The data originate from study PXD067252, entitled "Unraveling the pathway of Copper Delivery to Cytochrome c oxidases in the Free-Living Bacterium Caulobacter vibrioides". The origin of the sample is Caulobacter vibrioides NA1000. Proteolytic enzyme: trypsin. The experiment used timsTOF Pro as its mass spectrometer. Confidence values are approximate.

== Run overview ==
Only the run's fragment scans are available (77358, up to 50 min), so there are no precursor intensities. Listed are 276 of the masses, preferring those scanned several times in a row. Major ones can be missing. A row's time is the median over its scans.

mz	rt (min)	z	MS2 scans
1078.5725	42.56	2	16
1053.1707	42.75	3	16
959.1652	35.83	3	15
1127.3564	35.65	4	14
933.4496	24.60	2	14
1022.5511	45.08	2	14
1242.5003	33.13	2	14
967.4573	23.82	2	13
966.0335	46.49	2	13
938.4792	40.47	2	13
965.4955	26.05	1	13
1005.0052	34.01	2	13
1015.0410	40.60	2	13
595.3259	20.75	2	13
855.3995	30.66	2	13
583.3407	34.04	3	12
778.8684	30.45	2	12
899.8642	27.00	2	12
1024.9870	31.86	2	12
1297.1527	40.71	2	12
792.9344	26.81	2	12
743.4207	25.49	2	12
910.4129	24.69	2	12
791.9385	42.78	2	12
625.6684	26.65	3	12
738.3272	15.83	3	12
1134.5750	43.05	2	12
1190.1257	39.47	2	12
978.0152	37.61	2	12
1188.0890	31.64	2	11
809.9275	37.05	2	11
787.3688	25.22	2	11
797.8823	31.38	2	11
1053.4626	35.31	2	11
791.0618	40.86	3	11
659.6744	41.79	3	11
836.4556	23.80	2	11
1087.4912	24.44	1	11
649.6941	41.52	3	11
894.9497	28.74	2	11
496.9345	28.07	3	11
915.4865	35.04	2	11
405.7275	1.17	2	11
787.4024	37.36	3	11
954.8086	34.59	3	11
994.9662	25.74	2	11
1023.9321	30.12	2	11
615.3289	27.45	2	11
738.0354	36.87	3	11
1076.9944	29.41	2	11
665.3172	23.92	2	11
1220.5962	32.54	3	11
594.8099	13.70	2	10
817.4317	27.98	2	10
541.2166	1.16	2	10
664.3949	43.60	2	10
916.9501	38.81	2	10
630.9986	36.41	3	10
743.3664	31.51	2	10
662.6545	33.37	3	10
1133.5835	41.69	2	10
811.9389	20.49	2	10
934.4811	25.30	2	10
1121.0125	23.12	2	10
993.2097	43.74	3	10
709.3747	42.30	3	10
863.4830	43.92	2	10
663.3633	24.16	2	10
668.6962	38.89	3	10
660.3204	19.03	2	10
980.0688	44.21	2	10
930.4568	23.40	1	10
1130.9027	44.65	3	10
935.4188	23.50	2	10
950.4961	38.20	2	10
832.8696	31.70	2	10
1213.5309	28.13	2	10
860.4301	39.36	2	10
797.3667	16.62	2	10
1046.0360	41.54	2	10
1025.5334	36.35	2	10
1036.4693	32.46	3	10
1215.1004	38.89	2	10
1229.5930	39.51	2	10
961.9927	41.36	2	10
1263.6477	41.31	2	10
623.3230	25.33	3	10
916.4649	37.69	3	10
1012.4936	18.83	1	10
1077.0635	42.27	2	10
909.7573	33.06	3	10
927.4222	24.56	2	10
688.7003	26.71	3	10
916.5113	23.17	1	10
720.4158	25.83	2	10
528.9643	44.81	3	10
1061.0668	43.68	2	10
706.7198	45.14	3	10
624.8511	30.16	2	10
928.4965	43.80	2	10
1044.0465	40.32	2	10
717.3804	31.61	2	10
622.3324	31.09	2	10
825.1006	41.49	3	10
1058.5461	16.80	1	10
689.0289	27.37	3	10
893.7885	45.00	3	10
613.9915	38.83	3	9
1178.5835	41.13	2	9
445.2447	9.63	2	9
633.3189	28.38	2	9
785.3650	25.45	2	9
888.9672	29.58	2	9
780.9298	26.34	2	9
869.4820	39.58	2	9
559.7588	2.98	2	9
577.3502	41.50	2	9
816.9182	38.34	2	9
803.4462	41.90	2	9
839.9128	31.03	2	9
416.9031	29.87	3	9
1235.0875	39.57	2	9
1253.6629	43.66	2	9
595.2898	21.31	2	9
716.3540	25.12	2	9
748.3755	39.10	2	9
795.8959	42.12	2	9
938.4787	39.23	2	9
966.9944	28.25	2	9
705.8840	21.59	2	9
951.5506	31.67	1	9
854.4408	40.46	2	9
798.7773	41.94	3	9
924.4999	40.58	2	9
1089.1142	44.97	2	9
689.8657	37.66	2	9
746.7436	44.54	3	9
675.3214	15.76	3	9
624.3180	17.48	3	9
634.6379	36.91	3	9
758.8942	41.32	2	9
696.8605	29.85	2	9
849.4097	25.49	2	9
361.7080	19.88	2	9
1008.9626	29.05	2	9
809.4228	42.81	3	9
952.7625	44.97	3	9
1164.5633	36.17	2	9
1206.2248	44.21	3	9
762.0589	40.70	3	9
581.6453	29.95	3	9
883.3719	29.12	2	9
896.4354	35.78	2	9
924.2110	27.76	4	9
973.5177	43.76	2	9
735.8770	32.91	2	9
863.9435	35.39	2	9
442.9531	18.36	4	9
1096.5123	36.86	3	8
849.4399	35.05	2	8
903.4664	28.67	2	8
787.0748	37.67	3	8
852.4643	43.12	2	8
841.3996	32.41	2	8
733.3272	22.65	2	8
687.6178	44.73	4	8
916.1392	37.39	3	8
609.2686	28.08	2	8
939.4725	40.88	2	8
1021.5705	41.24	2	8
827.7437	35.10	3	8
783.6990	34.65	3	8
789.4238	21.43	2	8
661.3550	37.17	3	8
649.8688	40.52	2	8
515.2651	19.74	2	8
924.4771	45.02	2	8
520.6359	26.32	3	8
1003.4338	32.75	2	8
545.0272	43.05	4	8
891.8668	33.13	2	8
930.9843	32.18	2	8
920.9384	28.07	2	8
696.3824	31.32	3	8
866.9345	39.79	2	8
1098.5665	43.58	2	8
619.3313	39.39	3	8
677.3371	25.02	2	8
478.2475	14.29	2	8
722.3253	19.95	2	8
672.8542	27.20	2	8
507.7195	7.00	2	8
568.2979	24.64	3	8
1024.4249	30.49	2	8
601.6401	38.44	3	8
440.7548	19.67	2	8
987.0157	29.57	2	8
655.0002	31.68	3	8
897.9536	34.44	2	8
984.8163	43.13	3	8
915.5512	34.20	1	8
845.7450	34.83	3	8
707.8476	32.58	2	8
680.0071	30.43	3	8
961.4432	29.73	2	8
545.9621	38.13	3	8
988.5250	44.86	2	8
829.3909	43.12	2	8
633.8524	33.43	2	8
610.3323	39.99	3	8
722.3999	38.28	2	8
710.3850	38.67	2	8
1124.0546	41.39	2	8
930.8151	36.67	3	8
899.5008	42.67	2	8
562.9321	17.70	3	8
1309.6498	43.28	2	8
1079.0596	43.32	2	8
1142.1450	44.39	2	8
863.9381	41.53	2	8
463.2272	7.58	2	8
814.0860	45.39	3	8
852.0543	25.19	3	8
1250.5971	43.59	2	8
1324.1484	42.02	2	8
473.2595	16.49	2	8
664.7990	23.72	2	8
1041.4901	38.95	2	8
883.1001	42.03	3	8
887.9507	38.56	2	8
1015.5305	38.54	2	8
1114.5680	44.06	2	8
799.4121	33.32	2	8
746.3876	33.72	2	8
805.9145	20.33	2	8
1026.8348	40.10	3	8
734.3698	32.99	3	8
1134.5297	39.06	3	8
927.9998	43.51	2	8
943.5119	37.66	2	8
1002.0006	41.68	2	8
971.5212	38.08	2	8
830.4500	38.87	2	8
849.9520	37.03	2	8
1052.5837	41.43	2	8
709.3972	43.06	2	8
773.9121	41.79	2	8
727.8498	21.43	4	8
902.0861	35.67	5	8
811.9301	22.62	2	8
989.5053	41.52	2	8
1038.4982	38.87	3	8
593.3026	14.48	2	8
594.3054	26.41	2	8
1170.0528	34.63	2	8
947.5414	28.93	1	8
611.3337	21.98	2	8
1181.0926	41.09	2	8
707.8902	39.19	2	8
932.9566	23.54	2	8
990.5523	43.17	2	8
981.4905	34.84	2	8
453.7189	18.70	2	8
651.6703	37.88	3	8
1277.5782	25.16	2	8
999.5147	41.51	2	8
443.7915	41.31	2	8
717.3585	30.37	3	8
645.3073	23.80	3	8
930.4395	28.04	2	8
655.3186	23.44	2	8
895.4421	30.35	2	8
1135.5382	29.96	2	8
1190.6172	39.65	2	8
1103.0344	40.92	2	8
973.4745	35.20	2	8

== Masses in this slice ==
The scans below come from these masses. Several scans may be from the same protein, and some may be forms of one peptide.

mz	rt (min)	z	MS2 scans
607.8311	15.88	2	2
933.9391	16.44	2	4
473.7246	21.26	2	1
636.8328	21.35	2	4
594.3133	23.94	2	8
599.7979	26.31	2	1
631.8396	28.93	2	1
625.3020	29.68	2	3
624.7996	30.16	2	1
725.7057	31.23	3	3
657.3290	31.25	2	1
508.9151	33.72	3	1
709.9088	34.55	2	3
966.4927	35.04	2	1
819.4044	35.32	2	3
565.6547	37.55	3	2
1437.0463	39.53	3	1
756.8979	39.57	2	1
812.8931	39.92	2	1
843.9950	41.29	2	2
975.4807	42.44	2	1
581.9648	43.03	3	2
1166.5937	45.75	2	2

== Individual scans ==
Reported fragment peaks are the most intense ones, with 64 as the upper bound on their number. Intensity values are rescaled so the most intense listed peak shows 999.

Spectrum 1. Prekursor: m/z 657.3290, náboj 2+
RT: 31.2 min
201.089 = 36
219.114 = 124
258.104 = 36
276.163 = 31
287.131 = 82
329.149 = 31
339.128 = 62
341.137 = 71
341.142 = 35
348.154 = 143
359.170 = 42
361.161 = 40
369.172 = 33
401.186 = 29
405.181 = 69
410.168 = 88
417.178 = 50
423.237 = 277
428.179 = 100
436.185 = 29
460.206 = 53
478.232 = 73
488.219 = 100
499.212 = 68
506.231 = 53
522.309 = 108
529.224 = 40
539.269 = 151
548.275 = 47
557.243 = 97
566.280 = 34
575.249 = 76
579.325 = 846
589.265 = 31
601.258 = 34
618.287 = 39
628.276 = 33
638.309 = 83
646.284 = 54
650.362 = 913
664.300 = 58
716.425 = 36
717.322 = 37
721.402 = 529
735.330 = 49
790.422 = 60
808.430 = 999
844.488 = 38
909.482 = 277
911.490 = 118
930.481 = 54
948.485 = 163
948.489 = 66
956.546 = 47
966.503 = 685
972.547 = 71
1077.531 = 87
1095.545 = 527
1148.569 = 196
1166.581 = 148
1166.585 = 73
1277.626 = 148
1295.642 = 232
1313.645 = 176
Fragment matches: 201.089: int AE, 219.114: b2, 276.163: y2, 348.154: b3, 405.181: b4, 423.237: y3, 478.232: a5, 488.219: b5-H2O, 506.231: b5, 522.309: y4, 539.269: y11-H2O++, 548.275: y11++, 575.249: b6-H2O, 579.325: y5, 646.284: b7-H2O, 650.362: y6, 664.300: b7, 717.322: b8-H2O, 721.402: y7, 735.330: b8, 790.422: y8-H2O, 808.430: y8, 909.482: y9, 948.489: y10-H2O, 966.503: y10, 1077.531: y11-H2O, 1095.545: y11, 1148.569: y12-H2O, 1166.581: y12, 1313.645: prec
Proposed peptide: FAEGTSAAGVFTR
Reliability: 99%
From: Arginine biosynthesis bifunctional protein ArgJ (argJ, Q9A3Y4)

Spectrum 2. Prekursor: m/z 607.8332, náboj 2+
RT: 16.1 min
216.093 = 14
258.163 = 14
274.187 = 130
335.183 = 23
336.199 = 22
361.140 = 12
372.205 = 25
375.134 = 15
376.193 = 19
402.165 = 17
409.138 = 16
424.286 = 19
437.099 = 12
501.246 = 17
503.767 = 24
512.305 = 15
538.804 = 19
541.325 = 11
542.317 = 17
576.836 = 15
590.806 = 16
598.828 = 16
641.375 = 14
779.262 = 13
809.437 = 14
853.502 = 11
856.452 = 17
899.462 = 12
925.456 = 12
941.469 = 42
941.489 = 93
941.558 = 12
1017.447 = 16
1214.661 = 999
Fragment matches: 274.187: y2, 598.828: prec-H2O++, 641.375: b6, 809.437: b9-NH3, 941.489: b10, 1214.661: prec
Proposed peptide: RQLAATGGADVR
Reliability: 60%
From: Arginine biosynthesis bifunctional protein ArgJ (argJ, Q9A3Y4), if the peptide is right

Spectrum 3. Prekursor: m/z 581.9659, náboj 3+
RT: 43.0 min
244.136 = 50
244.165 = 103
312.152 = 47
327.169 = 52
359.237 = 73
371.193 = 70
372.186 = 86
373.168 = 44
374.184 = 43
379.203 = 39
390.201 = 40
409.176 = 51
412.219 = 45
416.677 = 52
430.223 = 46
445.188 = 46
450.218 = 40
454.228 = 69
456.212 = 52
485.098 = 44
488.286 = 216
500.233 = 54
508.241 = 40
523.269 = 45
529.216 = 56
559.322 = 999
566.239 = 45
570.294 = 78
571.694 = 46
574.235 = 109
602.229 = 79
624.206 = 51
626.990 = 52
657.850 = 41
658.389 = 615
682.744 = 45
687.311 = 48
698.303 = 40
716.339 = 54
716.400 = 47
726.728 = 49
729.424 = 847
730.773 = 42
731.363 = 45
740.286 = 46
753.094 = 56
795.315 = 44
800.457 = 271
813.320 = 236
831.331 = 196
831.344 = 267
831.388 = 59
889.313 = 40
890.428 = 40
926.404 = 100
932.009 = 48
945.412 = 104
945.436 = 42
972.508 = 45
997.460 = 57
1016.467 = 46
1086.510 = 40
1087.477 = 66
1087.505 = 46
Fragment matches: 359.237: y3, 371.193: int DIAA, 454.228: b4-H2O, 488.286: y4, 559.322: y5, 658.389: y6, 698.303: b6-H2O, 729.424: y7, 800.457: y8, 813.320: b7-H2O, 831.331: b7, 926.404: b8-H2O, 997.460: b9-H2O, 1086.510: b10, 1087.505: b10 iso1
Proposed peptide: QTIEEDDIAAVAEALR
Reliability: 90%
From: WecE-family cell wall biogenesis enzyme (CCNA_00234, A0A0H3C5G4)

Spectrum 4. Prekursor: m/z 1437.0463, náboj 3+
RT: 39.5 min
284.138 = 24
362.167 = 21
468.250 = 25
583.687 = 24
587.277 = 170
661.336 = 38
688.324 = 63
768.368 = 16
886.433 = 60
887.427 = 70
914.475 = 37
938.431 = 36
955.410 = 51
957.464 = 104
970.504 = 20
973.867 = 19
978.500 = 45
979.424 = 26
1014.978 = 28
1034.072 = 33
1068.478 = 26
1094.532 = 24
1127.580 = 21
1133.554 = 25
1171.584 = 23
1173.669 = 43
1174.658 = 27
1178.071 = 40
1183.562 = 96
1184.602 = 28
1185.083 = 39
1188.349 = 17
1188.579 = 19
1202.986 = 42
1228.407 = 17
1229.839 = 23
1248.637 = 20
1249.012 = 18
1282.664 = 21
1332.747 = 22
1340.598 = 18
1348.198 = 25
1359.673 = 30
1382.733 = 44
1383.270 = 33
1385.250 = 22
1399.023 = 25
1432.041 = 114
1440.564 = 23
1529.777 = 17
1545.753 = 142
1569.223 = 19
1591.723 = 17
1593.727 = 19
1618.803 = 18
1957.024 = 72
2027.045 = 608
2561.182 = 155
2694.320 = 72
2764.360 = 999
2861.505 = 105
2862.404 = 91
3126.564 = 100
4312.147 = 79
Fragment matches: none made
Proposed peptide: unassigned

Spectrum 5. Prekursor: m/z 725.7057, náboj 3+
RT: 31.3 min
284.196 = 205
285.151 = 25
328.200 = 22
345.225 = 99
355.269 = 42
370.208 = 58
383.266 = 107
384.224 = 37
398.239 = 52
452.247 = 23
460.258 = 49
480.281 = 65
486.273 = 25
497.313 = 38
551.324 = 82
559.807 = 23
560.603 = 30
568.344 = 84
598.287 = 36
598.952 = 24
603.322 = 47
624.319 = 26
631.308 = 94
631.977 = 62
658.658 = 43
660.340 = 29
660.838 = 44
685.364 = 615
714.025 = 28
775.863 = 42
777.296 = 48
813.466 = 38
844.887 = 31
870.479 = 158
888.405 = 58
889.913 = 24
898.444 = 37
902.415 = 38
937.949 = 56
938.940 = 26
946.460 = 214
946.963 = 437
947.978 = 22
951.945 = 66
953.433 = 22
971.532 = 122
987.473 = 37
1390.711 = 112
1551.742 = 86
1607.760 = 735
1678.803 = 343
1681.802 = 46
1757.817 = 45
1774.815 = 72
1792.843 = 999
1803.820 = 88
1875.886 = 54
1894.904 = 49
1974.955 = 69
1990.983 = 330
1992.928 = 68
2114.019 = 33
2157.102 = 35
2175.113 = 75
Fragment matches: 284.196: b3, 328.200: y3-NH3, 345.225: y3, 355.269: a4, 383.266: b4, 384.224: int VVNA, 460.258: y4, 480.281: b5-NH3, 486.273: y10++, 497.313: b5, 551.324: b6-NH3, 559.807: y11++, 568.344: b6, 603.322: y12++, 631.308: y19+++, 660.340: y13++, 660.838: y13++ iso1, 685.364: y7, 775.863: y15++, 813.466: y8, 870.479: y9, 888.405: y18-NH3++, 937.949: y19-NH3++, 946.460: y19++, 946.963: y19++ iso1, 971.532: y10, 987.473: y20-NH3++, 1390.711: y14, 1607.760: y16, 1678.803: y17, 1774.815: y18-H2O, 1792.843: y18, 1990.983: y20, 2175.113: prec
Proposed peptide: ALVVNAGC[Carbamidomethyl]ANSFTGKPGADAVR
Reliability: 99%
From: Arginine biosynthesis bifunctional protein ArgJ (argJ, Q9A3Y4)

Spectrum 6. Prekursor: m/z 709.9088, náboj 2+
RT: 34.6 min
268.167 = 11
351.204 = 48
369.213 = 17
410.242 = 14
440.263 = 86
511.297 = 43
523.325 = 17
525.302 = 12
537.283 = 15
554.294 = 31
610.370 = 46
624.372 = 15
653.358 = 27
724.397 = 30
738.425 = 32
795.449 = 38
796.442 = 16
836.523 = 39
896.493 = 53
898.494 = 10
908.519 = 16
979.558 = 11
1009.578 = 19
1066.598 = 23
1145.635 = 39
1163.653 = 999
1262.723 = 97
Fragment matches: 268.167: int PGL, 369.213: int PGLT, 410.242: b5, 440.263: y4, 511.297: y5, 523.325: b6, 554.294: int PGLTGQ, 610.370: y6, 624.372: b7, 738.425: y7, 795.449: y8, 896.493: y9, 908.519: b10, 979.558: b11, 1009.578: y10, 1066.598: y11, 1145.635: y12-H2O, 1163.653: y12, 1262.723: y13
Proposed peptide: GVVPGLTGQVAPAPR
Reliability: 99%
From: SURF1-like protein (surF1, A0A0H3CD96)

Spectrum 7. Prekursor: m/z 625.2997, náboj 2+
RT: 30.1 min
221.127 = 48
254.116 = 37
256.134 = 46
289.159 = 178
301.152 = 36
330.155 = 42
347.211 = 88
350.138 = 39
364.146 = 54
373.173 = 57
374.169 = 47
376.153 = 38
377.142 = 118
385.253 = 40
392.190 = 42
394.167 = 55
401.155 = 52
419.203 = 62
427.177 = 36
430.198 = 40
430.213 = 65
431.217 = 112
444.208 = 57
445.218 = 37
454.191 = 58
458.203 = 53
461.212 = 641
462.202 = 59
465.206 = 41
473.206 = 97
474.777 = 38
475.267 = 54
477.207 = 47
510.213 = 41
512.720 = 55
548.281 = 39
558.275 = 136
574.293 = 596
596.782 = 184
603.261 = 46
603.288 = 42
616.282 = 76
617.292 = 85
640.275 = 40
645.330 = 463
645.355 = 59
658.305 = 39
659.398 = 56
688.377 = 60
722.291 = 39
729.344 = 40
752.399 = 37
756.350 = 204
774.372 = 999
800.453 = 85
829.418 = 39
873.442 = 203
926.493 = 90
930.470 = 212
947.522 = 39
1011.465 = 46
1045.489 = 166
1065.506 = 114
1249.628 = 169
Fragment matches: 289.159: y2, 377.142: b4, 458.203: b5-H2O, 461.212: y4, 574.293: y5, 596.782: y11++, 616.282: prec-H2O++, 645.330: y6, 774.372: y7, 873.442: y8, 930.470: y9, 1045.489: y10
Proposed peptide: GFN[Deamidated]GVEALGDNR
Reliability: 90%
From: UDP-N-acetylenolpyruvoylglucosamine reductase (murB, B8H085)

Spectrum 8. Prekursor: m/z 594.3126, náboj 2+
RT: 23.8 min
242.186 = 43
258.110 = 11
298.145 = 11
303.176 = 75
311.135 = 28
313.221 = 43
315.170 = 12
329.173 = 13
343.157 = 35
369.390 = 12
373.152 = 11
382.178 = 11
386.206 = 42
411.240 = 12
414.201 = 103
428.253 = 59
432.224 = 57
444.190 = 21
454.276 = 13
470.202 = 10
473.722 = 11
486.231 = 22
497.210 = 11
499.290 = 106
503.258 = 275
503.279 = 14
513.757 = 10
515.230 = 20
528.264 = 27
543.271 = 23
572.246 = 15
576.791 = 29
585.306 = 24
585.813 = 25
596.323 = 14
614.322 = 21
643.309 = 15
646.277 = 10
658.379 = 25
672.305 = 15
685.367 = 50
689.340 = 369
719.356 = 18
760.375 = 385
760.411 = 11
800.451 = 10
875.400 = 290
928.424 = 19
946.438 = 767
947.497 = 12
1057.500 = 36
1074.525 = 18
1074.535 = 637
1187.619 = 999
Fragment matches: 242.186: b2, 258.110: int ADA, 303.176: y3, 313.221: b3, 373.152: int DAW, 386.206: int KADA, 428.253: b4, 432.224: y4, 444.190: int ADAW, 473.722: y9++, 486.231: y5-NH3, 499.290: b5, 503.258: y5, 585.306: prec-H2O++, 585.813: prec-H2O++ iso1, 672.305: y6-NH3, 685.367: b6, 689.340: y6, 760.375: y7, 875.400: y8, 928.424: y9-H2O, 946.438: y9, 1057.500: y10-NH3, 1074.535: y10, 1187.619: prec
Proposed peptide: LKADAWAEAGR
Reliability: 99%
From: Arginine biosynthesis bifunctional protein ArgJ (argJ, Q9A3Y4)

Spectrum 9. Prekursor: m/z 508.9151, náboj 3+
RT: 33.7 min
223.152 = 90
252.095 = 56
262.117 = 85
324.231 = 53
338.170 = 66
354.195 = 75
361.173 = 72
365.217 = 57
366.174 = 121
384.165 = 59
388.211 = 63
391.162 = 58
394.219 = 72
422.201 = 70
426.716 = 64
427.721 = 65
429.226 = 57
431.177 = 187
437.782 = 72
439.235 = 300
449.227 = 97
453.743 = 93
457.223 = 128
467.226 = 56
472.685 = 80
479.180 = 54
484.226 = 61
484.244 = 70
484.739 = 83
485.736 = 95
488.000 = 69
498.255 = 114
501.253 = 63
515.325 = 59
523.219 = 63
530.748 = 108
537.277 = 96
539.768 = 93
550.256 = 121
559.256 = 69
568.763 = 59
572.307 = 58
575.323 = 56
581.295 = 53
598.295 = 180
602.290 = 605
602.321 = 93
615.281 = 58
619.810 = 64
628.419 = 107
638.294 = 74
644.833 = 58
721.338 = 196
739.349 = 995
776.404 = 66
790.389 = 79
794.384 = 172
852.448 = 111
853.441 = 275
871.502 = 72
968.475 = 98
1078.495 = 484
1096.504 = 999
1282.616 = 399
Fragment matches: 361.173: y5-H2O++, 422.201: y3-NH3, 426.716: y6++, 431.177: int SVED, 439.235: y3, 484.244: y7++, 598.295: y9++, 602.290: y4, 721.338: y5-H2O, 739.349: y5, 852.448: y6, 1078.495: y8-H2O, 1096.504: y8, 1282.616: y10
Proposed peptide: ELSVEDLHYTYR
Reliability: 99%
From: UDP-N-acetylenolpyruvoylglucosamine reductase (murB, B8H085)

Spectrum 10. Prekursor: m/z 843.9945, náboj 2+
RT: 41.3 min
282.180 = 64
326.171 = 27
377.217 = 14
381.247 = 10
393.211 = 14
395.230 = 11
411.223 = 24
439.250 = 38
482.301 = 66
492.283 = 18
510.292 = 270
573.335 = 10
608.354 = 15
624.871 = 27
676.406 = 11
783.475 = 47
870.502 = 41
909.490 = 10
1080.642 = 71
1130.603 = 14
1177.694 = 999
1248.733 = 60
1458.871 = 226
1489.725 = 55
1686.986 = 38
Fragment matches: 282.180: int PLA, 326.171: b3, 377.217: y3, 395.230: int PPIS, 411.223: int EPLA, 439.250: b4, 482.301: a5, 492.283: b5-H2O, 510.292: b5, 573.335: y5, 624.871: y12++, 783.475: y7, 870.502: y8, 1080.642: y10, 1177.694: y11, 1248.733: y12, 1458.871: y14, 1686.986: prec
Proposed peptide: VEPLAPPISPLPVTTR
Reliability: 99%
From: Polyprenyl-phosphate beta-D-glucosyltransferase (CCNA_02983, A0A0H3CC09)

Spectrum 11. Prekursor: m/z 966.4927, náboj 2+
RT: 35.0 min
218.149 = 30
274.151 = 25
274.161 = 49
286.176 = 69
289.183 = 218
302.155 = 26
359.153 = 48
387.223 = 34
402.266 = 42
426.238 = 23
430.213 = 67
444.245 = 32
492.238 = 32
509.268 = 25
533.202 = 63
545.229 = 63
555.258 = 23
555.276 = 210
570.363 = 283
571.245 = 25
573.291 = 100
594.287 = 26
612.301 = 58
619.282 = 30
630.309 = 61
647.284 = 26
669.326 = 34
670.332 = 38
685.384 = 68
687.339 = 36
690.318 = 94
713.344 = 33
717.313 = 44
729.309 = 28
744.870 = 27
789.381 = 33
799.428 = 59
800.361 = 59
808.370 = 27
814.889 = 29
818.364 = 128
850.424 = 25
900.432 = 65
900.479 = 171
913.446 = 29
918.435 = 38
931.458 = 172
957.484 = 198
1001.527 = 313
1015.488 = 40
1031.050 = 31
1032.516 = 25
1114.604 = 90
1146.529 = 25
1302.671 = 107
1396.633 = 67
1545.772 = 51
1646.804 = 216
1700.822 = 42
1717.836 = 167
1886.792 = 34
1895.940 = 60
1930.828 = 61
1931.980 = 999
Fragment matches: 218.149: y2, 286.176: b3, 289.183: y3, 302.155: int GML, 359.153: int ATGE, 387.223: b4, 402.266: y4, 426.238: b5-H2O, 444.245: b5, 555.276: b6-H2O, 570.363: y6, 573.291: b6, 612.301: b7-H2O, 630.309: b7, 669.326: b8-H2O, 685.384: y7, 687.339: b8, 744.870: y15++, 799.428: y8, 800.361: b9-H2O, 814.889: y17-H2O++, 818.364: b9, 850.424: y18-H2O++, 900.479: y9, 913.446: b10-H2O, 931.458: b10, 957.484: prec-H2O++, 1001.527: y10, 1032.516: b11, 1114.604: y11, 1302.671: y13, 1545.772: y16, 1646.804: y17, 1700.822: y18-NH3, 1717.836: y18, 1931.980: prec
Proposed peptide: TLATGEGGMLTTNDPALAAK
Reliability: 99%
From: WecE-family cell wall biogenesis enzyme (CCNA_00234, A0A0H3C5G4)

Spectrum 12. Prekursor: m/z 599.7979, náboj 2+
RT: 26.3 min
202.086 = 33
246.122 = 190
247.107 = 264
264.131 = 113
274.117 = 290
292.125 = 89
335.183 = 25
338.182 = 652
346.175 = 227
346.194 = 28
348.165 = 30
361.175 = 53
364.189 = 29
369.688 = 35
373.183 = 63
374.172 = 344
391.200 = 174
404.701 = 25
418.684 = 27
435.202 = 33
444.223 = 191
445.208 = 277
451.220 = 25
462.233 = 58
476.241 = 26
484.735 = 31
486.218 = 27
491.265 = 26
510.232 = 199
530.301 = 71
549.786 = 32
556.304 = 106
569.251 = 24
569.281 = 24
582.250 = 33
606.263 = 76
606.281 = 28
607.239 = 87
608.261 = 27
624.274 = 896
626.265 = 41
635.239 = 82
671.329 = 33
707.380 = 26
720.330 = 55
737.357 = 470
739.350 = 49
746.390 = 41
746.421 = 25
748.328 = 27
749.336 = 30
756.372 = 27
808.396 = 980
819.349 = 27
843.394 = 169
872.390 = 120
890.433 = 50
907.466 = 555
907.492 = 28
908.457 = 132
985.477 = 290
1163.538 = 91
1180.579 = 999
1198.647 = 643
Fragment matches: 264.131: a2, 274.117: b2-H2O, 292.125: b2, 338.182: y2, 373.183: b3-H2O, 374.172: b3-NH3, 391.200: b3, 404.701: y7++, 435.202: y3-H2O, 444.223: b4-H2O, 445.208: b4-NH3, 462.233: b4, 510.232: y4, 606.263: y5-H2O, 607.239: y5-NH3, 624.274: y5, 720.330: y6-NH3, 737.357: y6, 746.390: b7, 808.396: y7, 843.394: b8-H2O, 890.433: y8-NH3, 907.466: y8
Proposed peptide: QYVAINGDYR
Reliability: 99%
From: Arginine biosynthesis bifunctional protein ArgJ (argJ, Q9A3Y4)

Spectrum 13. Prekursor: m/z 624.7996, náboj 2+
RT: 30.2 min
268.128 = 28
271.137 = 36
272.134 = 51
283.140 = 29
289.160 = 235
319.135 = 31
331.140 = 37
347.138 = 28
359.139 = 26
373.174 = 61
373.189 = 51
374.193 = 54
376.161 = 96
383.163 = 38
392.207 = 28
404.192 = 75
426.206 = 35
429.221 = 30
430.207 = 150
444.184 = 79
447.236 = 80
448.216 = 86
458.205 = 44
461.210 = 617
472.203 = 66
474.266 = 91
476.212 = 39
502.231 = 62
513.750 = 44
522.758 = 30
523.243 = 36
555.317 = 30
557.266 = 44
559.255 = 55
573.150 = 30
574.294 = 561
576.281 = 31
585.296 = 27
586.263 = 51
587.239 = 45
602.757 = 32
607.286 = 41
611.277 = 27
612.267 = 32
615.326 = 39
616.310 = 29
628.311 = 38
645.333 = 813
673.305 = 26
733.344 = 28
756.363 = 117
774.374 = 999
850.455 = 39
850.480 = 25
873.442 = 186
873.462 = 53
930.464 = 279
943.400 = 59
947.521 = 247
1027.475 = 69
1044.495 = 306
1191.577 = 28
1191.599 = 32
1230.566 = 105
Compared with scan 7, the neutral mass is about 1.00 Da lighter. Shared peaks include that scan's y2, y4, y5, y6, y7, y8 and y9.
Fragment matches: 272.134: y2-NH3, 289.160: y2, 359.139: b4-NH3, 376.161: b4, 404.192: y3, 444.184: y4-NH3, 458.205: b5-NH3, 461.210: y4, 513.750: y10-H2O++, 522.758: y10++, 557.266: y5-NH3, 574.294: y5, 586.263: b6-H2O, 628.311: y6-NH3, 645.333: y6, 756.363: y7-H2O, 774.374: y7, 873.442: y8, 930.464: y9, 1027.475: y10-NH3, 1191.577: y11
Proposed peptide: GFNGVEALGDNR
Reliability: 99%
From: UDP-N-acetylenolpyruvoylglucosamine reductase (murB, B8H085)

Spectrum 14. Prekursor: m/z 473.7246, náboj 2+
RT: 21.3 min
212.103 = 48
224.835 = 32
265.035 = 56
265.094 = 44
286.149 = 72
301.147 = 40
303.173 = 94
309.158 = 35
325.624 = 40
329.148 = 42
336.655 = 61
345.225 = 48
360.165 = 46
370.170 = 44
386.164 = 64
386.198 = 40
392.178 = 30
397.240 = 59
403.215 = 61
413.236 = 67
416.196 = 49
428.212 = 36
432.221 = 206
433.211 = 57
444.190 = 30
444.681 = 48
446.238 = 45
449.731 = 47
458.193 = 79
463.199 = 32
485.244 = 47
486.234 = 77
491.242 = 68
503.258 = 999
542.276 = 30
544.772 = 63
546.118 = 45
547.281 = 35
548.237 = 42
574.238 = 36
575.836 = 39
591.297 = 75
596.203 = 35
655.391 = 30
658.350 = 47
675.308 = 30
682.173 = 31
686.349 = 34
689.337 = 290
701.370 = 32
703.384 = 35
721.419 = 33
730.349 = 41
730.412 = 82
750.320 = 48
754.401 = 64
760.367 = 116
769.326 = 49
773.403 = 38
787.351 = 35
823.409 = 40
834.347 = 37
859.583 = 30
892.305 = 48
Compared with scan 8, this peptide measures about 241.18 Da lighter. Shared peaks include that scan's y3, y4, y5, y6 and y7. Moved by the same mass: scan 8's b6 to 444.190 (b4 here).
Fragment matches: 286.149: y3-NH3, 303.173: y3, 329.148: int AEAG, 336.655: y6-NH3++, 416.196: a4, 432.221: y4, 444.190: b4, 485.244: y5-H2O, 486.234: y5-NH3, 503.258: y5, 689.337: y6, 760.367: y7
Proposed peptide: ADAWAEAGR
Reliability: 99%
From: Arginine biosynthesis bifunctional protein ArgJ (argJ, Q9A3Y4)

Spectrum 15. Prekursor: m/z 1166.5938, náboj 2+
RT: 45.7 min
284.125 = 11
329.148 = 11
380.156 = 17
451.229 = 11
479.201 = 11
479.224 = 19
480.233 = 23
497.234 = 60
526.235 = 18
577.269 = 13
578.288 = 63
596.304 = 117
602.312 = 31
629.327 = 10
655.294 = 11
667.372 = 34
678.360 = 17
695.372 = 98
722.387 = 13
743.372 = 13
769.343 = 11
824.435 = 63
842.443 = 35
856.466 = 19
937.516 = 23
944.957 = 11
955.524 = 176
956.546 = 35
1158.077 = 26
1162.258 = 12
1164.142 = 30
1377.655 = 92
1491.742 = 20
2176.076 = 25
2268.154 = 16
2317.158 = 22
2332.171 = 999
Fragment matches: 284.125: int PAD, 479.224: b6-H2O, 497.234: b6, 578.288: b7-H2O, 596.304: b7, 629.327: int PADVVF, 695.372: b8, 824.435: b9-H2O, 842.443: b9, 937.516: b10-H2O, 955.524: b10, 1158.077: prec-NH3++, 1377.655: y12, 2176.076: y20, 2332.171: prec
Proposed peptide: VGGPADVVFLPADEQDLSDFLK
Reliability: 90%
From: UDP-N-acetylenolpyruvoylglucosamine reductase (murB, B8H085)

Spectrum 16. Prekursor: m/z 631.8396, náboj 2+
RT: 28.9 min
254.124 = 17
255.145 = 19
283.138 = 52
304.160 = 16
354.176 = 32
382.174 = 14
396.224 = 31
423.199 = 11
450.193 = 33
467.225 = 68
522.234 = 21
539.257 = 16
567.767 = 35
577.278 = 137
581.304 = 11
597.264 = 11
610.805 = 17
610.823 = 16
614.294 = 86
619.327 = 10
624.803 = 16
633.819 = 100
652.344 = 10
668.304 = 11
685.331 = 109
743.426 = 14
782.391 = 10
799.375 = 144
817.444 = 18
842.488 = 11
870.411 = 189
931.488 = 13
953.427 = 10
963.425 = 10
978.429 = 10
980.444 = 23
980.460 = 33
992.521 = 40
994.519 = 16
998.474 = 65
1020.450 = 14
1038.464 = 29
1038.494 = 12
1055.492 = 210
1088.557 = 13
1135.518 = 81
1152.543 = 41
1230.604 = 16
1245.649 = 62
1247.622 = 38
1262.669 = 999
Fragment matches: 254.124: b2-NH3, 619.327: y5, 743.426: b6, 782.391: y6, 842.488: b7, 992.521: y8, 1088.557: b9, 1262.669: prec
Proposed peptide: NRPLYVVMDR
Reliability: 90%
From: Polyprenyl-phosphate beta-D-glucosyltransferase (CCNA_02983, A0A0H3CC09)

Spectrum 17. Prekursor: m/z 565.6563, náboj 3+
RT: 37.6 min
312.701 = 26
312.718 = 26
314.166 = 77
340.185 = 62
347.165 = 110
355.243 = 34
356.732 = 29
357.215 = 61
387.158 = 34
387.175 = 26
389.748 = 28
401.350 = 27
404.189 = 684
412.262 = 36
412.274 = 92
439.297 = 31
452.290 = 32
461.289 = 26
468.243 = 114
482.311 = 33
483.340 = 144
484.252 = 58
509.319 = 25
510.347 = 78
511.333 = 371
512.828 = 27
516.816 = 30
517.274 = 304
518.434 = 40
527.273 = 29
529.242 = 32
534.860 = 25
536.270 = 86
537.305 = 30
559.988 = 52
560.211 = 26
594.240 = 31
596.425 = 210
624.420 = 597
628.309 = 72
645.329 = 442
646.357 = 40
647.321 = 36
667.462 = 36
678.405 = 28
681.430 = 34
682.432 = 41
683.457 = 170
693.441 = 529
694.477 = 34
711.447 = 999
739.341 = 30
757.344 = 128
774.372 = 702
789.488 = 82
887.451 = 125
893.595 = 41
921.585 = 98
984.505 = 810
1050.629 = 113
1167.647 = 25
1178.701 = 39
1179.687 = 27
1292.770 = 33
Fragment matches: 312.718: b6++, 314.166: y6-H2O++, 340.185: int PIE, 347.165: y3, 355.243: b3, 357.215: int GVLS, 387.158: y4-NH3, 404.189: y4, 412.262: b4, 452.290: b9-H2O++, 461.289: b9++, 468.243: int PIEQ, 483.340: a5, 484.252: y9-NH3++, 511.333: b5, 516.816: b10-H2O++, 517.274: y5, 527.273: y10-H2O++, 536.270: y10++, 559.988: prec-NH3+++, 596.425: a6, 624.420: b6, 628.309: y6-NH3, 645.329: y6, 683.457: a7, 693.441: b7-H2O, 711.447: b7, 757.344: y7-NH3, 774.372: y7, 887.451: y8, 893.595: a9, 921.585: b9, 984.505: y9, 1050.629: b10, 1178.701: b11
Proposed peptide: RVVGVLSPIEQLGGDR
Reliability: 99%
From: SURF1-like protein (surF1, A0A0H3CD96)

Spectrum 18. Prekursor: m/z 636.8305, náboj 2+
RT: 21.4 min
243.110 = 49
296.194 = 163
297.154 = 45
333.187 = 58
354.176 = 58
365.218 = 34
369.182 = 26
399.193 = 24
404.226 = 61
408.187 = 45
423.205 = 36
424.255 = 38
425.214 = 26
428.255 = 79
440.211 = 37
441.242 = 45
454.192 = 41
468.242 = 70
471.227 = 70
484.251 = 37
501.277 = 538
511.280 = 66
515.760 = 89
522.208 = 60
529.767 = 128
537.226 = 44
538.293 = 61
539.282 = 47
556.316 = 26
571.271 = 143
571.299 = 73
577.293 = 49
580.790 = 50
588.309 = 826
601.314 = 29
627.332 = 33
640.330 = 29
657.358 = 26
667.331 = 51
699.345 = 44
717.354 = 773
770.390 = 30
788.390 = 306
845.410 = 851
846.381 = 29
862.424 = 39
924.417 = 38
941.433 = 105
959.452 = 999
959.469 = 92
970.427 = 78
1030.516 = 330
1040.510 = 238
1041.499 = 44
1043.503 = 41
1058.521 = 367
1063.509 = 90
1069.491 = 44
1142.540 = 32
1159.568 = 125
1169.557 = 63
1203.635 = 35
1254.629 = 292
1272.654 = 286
Fragment matches: 243.110: int NGA, 296.194: b3-H2O, 333.187: y3, 404.226: y4, 423.205: y9++, 428.255: b4, 468.242: b5-NH3, 471.227: y10-H2O++, 484.251: y5-NH3, 501.277: y5, 529.767: y11++, 538.293: b6-H2O, 539.282: b6-NH3, 556.316: b6, 588.309: y6, 699.345: y7-H2O, 717.354: y7, 788.390: y8, 845.410: y9, 941.433: y10-H2O, 959.452: y10, 1040.510: y11-H2O, 1041.499: y11-NH3, 1058.521: y11, 1142.540: y12-NH3, 1159.568: y12, 1272.654: prec
Proposed peptide: ITVNGAESPASAR
Reliability: 99%
From: Arginine biosynthesis bifunctional protein ArgJ (argJ, Q9A3Y4)

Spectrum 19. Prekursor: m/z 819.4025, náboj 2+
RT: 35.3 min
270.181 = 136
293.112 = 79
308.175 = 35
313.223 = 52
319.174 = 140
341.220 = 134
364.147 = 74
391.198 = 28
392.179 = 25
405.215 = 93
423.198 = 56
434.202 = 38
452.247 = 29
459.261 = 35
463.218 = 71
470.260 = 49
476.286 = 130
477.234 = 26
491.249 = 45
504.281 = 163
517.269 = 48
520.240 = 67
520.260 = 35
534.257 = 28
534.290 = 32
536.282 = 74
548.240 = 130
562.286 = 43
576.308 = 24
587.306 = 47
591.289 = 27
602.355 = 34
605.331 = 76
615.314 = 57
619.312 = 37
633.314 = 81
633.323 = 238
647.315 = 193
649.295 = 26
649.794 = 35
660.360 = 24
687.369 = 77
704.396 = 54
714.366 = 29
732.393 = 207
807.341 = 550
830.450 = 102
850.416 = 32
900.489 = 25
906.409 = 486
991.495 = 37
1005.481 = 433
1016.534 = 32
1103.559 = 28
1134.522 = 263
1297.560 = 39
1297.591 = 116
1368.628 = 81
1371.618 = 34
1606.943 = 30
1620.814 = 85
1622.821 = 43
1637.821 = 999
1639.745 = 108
Fragment matches: 270.181: b3, 293.112: int YE, 313.223: a4, 319.174: y3, 341.220: b4, 391.198: int GVAY, 392.179: int YEV, 434.202: y4, 463.218: int VAYE, 476.286: a5, 491.249: int YEVV, 504.281: b5, 548.240: y5, 605.331: a6, 615.314: b6-H2O, 633.323: b6, 647.315: y6, 649.295: y11++, 649.794: y11++ iso1, 704.396: a7, 732.393: b7, 807.341: y7, 906.409: y8, 991.495: b9, 1005.481: y9, 1134.522: y10, 1297.591: y11, 1368.628: y12
Proposed peptide: LGVAYEVVC[Carbamidomethyl]VNDGSR
Reliability: 99%
From: Polyprenyl-phosphate beta-D-glucosyltransferase (CCNA_02983, A0A0H3CC09)
Likely interfering peptide: HAVDLSGVNSINWAR/2 at m/z 819.92, with 423.198: b4, 536.282: b5, 1016.534: y9, 1103.559: y10

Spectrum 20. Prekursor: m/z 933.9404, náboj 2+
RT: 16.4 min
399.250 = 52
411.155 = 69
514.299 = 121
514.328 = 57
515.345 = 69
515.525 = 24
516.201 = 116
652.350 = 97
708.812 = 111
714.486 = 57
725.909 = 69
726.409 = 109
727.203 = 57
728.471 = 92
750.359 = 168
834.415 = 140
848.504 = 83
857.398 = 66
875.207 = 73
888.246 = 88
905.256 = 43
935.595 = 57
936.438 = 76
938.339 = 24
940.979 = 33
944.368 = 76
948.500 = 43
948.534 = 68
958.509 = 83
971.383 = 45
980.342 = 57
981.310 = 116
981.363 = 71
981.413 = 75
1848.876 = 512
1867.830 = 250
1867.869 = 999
Fragment matches: none made
Proposed peptide: not identified

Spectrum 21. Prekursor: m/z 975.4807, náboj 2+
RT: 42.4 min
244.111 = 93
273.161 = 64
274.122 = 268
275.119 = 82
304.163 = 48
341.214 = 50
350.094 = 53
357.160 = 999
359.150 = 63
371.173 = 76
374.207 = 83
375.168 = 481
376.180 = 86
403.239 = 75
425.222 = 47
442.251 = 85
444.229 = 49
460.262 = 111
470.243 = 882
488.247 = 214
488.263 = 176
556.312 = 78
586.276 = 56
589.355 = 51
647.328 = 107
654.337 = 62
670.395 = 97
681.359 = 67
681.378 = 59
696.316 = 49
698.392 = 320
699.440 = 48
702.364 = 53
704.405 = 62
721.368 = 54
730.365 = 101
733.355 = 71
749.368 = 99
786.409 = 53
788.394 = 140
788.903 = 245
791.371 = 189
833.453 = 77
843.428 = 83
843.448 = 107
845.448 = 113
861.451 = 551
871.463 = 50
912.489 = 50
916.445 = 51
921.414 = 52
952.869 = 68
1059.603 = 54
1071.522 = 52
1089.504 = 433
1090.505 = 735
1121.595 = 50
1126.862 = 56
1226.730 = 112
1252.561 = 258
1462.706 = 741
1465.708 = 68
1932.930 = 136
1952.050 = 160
Fragment matches: 274.122: b2, 304.163: y2, 357.160: b3-H2O, 374.207: int PLY, 375.168: b3, 460.262: a4, 470.243: b4-H2O, 488.247: b4, 670.395: a6, 698.392: b6, 788.394: y14++, 843.448: b7-H2O, 861.451: b7, 921.414: y8, 1089.504: y10, 1252.561: y11, 1462.706: y13
Proposed peptide: C[Carbamidomethyl]LTLPLYPAMTNGDVER
Reliability: 90%
From: WecE-family cell wall biogenesis enzyme (CCNA_00234, A0A0H3C5G4)

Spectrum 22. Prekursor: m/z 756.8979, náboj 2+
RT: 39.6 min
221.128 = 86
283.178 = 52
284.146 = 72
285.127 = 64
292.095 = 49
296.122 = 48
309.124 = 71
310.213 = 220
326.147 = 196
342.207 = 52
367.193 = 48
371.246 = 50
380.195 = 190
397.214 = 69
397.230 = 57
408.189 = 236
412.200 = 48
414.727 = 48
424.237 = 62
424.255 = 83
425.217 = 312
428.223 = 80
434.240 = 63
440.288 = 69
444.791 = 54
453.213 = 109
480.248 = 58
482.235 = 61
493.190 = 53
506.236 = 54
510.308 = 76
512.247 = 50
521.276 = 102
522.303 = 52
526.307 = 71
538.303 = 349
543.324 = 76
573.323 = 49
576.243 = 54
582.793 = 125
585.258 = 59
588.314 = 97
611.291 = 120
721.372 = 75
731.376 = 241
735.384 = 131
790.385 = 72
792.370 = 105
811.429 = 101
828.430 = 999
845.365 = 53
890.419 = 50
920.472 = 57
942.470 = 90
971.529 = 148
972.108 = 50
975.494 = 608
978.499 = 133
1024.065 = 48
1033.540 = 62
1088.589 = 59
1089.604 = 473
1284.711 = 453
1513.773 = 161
Fragment matches: 309.124: b3-NH3, 310.213: int PVI, 326.147: b3, 408.189: b4-NH3, 424.255: int NPVI, 425.217: b4, 480.248: int PPADV, 510.308: a5, 521.276: b5-NH3, 538.303: b5, 611.291: int PPADVM, 731.376: y7, 828.430: y8, 975.494: y9, 1088.589: y10, 1284.711: y12
Proposed peptide: NNPVIFPPADVMAK
Reliability: 90%
From: Putrescine-binding periplasmic protein (CCNA_03239, A0A0H3CBV6)

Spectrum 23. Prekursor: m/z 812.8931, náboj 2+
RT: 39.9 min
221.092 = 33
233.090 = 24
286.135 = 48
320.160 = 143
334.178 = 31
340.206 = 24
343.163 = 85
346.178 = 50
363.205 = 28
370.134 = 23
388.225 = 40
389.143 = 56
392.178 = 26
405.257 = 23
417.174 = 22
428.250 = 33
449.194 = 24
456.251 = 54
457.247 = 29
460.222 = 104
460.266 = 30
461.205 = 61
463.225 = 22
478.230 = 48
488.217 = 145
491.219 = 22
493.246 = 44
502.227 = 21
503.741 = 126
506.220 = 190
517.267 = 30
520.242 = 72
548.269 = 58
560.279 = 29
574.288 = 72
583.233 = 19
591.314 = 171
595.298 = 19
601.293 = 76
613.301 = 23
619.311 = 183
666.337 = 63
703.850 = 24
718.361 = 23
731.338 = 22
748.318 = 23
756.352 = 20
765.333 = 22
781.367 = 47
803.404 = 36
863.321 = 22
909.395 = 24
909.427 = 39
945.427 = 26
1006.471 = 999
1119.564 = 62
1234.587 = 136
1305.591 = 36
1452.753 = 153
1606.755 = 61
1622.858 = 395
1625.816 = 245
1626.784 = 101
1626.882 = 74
Fragment matches: 221.092: b2, 320.160: b3, 343.163: int GVAD, 478.230: a5, 488.217: b5-H2O, 503.741: y9++, 506.220: b5, 560.279: y10++, 591.314: a6, 595.298: y4, 601.293: b6-H2O, 619.311: b6, 666.337: y5, 781.367: y6, 909.427: y8, 1006.471: y9, 1119.564: y10, 1234.587: y11
Proposed peptide: YGVADLPGADAWYAR
Reliability: 99%
From: WecE-family cell wall biogenesis enzyme (CCNA_00234, A0A0H3C5G4)

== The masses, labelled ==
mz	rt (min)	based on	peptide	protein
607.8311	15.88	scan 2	RQLAATGGADVR (uncertain)	argJ, if the peptide is right
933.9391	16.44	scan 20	no label	-
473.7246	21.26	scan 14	ADAWAEAGR	argJ
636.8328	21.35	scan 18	ITVNGAESPASAR	argJ
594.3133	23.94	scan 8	LKADAWAEAGR	argJ
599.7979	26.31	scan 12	QYVAINGDYR	argJ
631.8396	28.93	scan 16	NRPLYVVMDR	Polyprenyl-phosphate beta-D-glucosyltransferase (A0A0H3CC09)
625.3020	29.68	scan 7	GFN[Deamidated]GVEALGDNR	murB
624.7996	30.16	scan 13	GFNGVEALGDNR	murB
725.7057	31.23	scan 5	ALVVNAGC[Carbamidomethyl]ANSFTGKPGADAVR	argJ
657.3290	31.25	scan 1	FAEGTSAAGVFTR	argJ
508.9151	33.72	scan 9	ELSVEDLHYTYR	murB
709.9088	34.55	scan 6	GVVPGLTGQVAPAPR	surF1
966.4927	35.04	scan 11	TLATGEGGMLTTNDPALAAK	WecE-family cell wall biogenesis enzyme (A0A0H3C5G4)
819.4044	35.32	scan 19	LGVAYEVVC[Carbamidomethyl]VNDGSR	Polyprenyl-phosphate beta-D-glucosyltransferase (A0A0H3CC09)
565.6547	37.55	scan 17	RVVGVLSPIEQLGGDR	surF1
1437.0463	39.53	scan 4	no label	-
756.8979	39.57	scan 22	NNPVIFPPADVMAK	Putrescine-binding periplasmic protein (A0A0H3CBV6)
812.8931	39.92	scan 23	YGVADLPGADAWYAR	WecE-family cell wall biogenesis enzyme (A0A0H3C5G4)
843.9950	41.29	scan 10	VEPLAPPISPLPVTTR	Polyprenyl-phosphate beta-D-glucosyltransferase (A0A0H3CC09)
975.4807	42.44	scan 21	C[Carbamidomethyl]LTLPLYPAMTNGDVER	WecE-family cell wall biogenesis enzyme (A0A0H3C5G4)
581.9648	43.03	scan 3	QTIEEDDIAAVAEALR	WecE-family cell wall biogenesis enzyme (A0A0H3C5G4)
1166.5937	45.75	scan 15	VGGPADVVFLPADEQDLSDFLK	murB

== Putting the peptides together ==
- Scans 1, 5, 8, 12, 14 and 18: 6 peptides of Arginine biosynthesis bifunctional protein ArgJ (argJ, Q9A3Y4). These scans cover residues 34-46, 71-92, 137-147, 283-295 and 393-402 of its 403 residues. Scan 2 may belong here too.
- Scans 3, 11, 21 and 23: 4 peptides of WecE-family cell wall biogenesis enzyme (CCNA_00234, A0A0H3C5G4). These scans cover residues 11-26, 195-214 and 345-376 of its 386 residues.
- Scans 6 and 17: 2 peptides of SURF1-like protein (surF1, A0A0H3CD96). These scans cover residues 122-136 and 143-158 of its 228 residues.
- Scans 7, 9, 13 and 15: 3 peptides of UDP-N-acetylenolpyruvoylglucosamine reductase (murB, B8H085). These scans cover residues 28-49, 83-94 and 161-172 of its 301 residues.
- Scans 10, 16 and 19: 3 peptides of Polyprenyl-phosphate beta-D-glucosyltransferase (CCNA_02983, A0A0H3CC09). These scans cover residues 2-17, 51-65 and 316-325 of its 330 residues.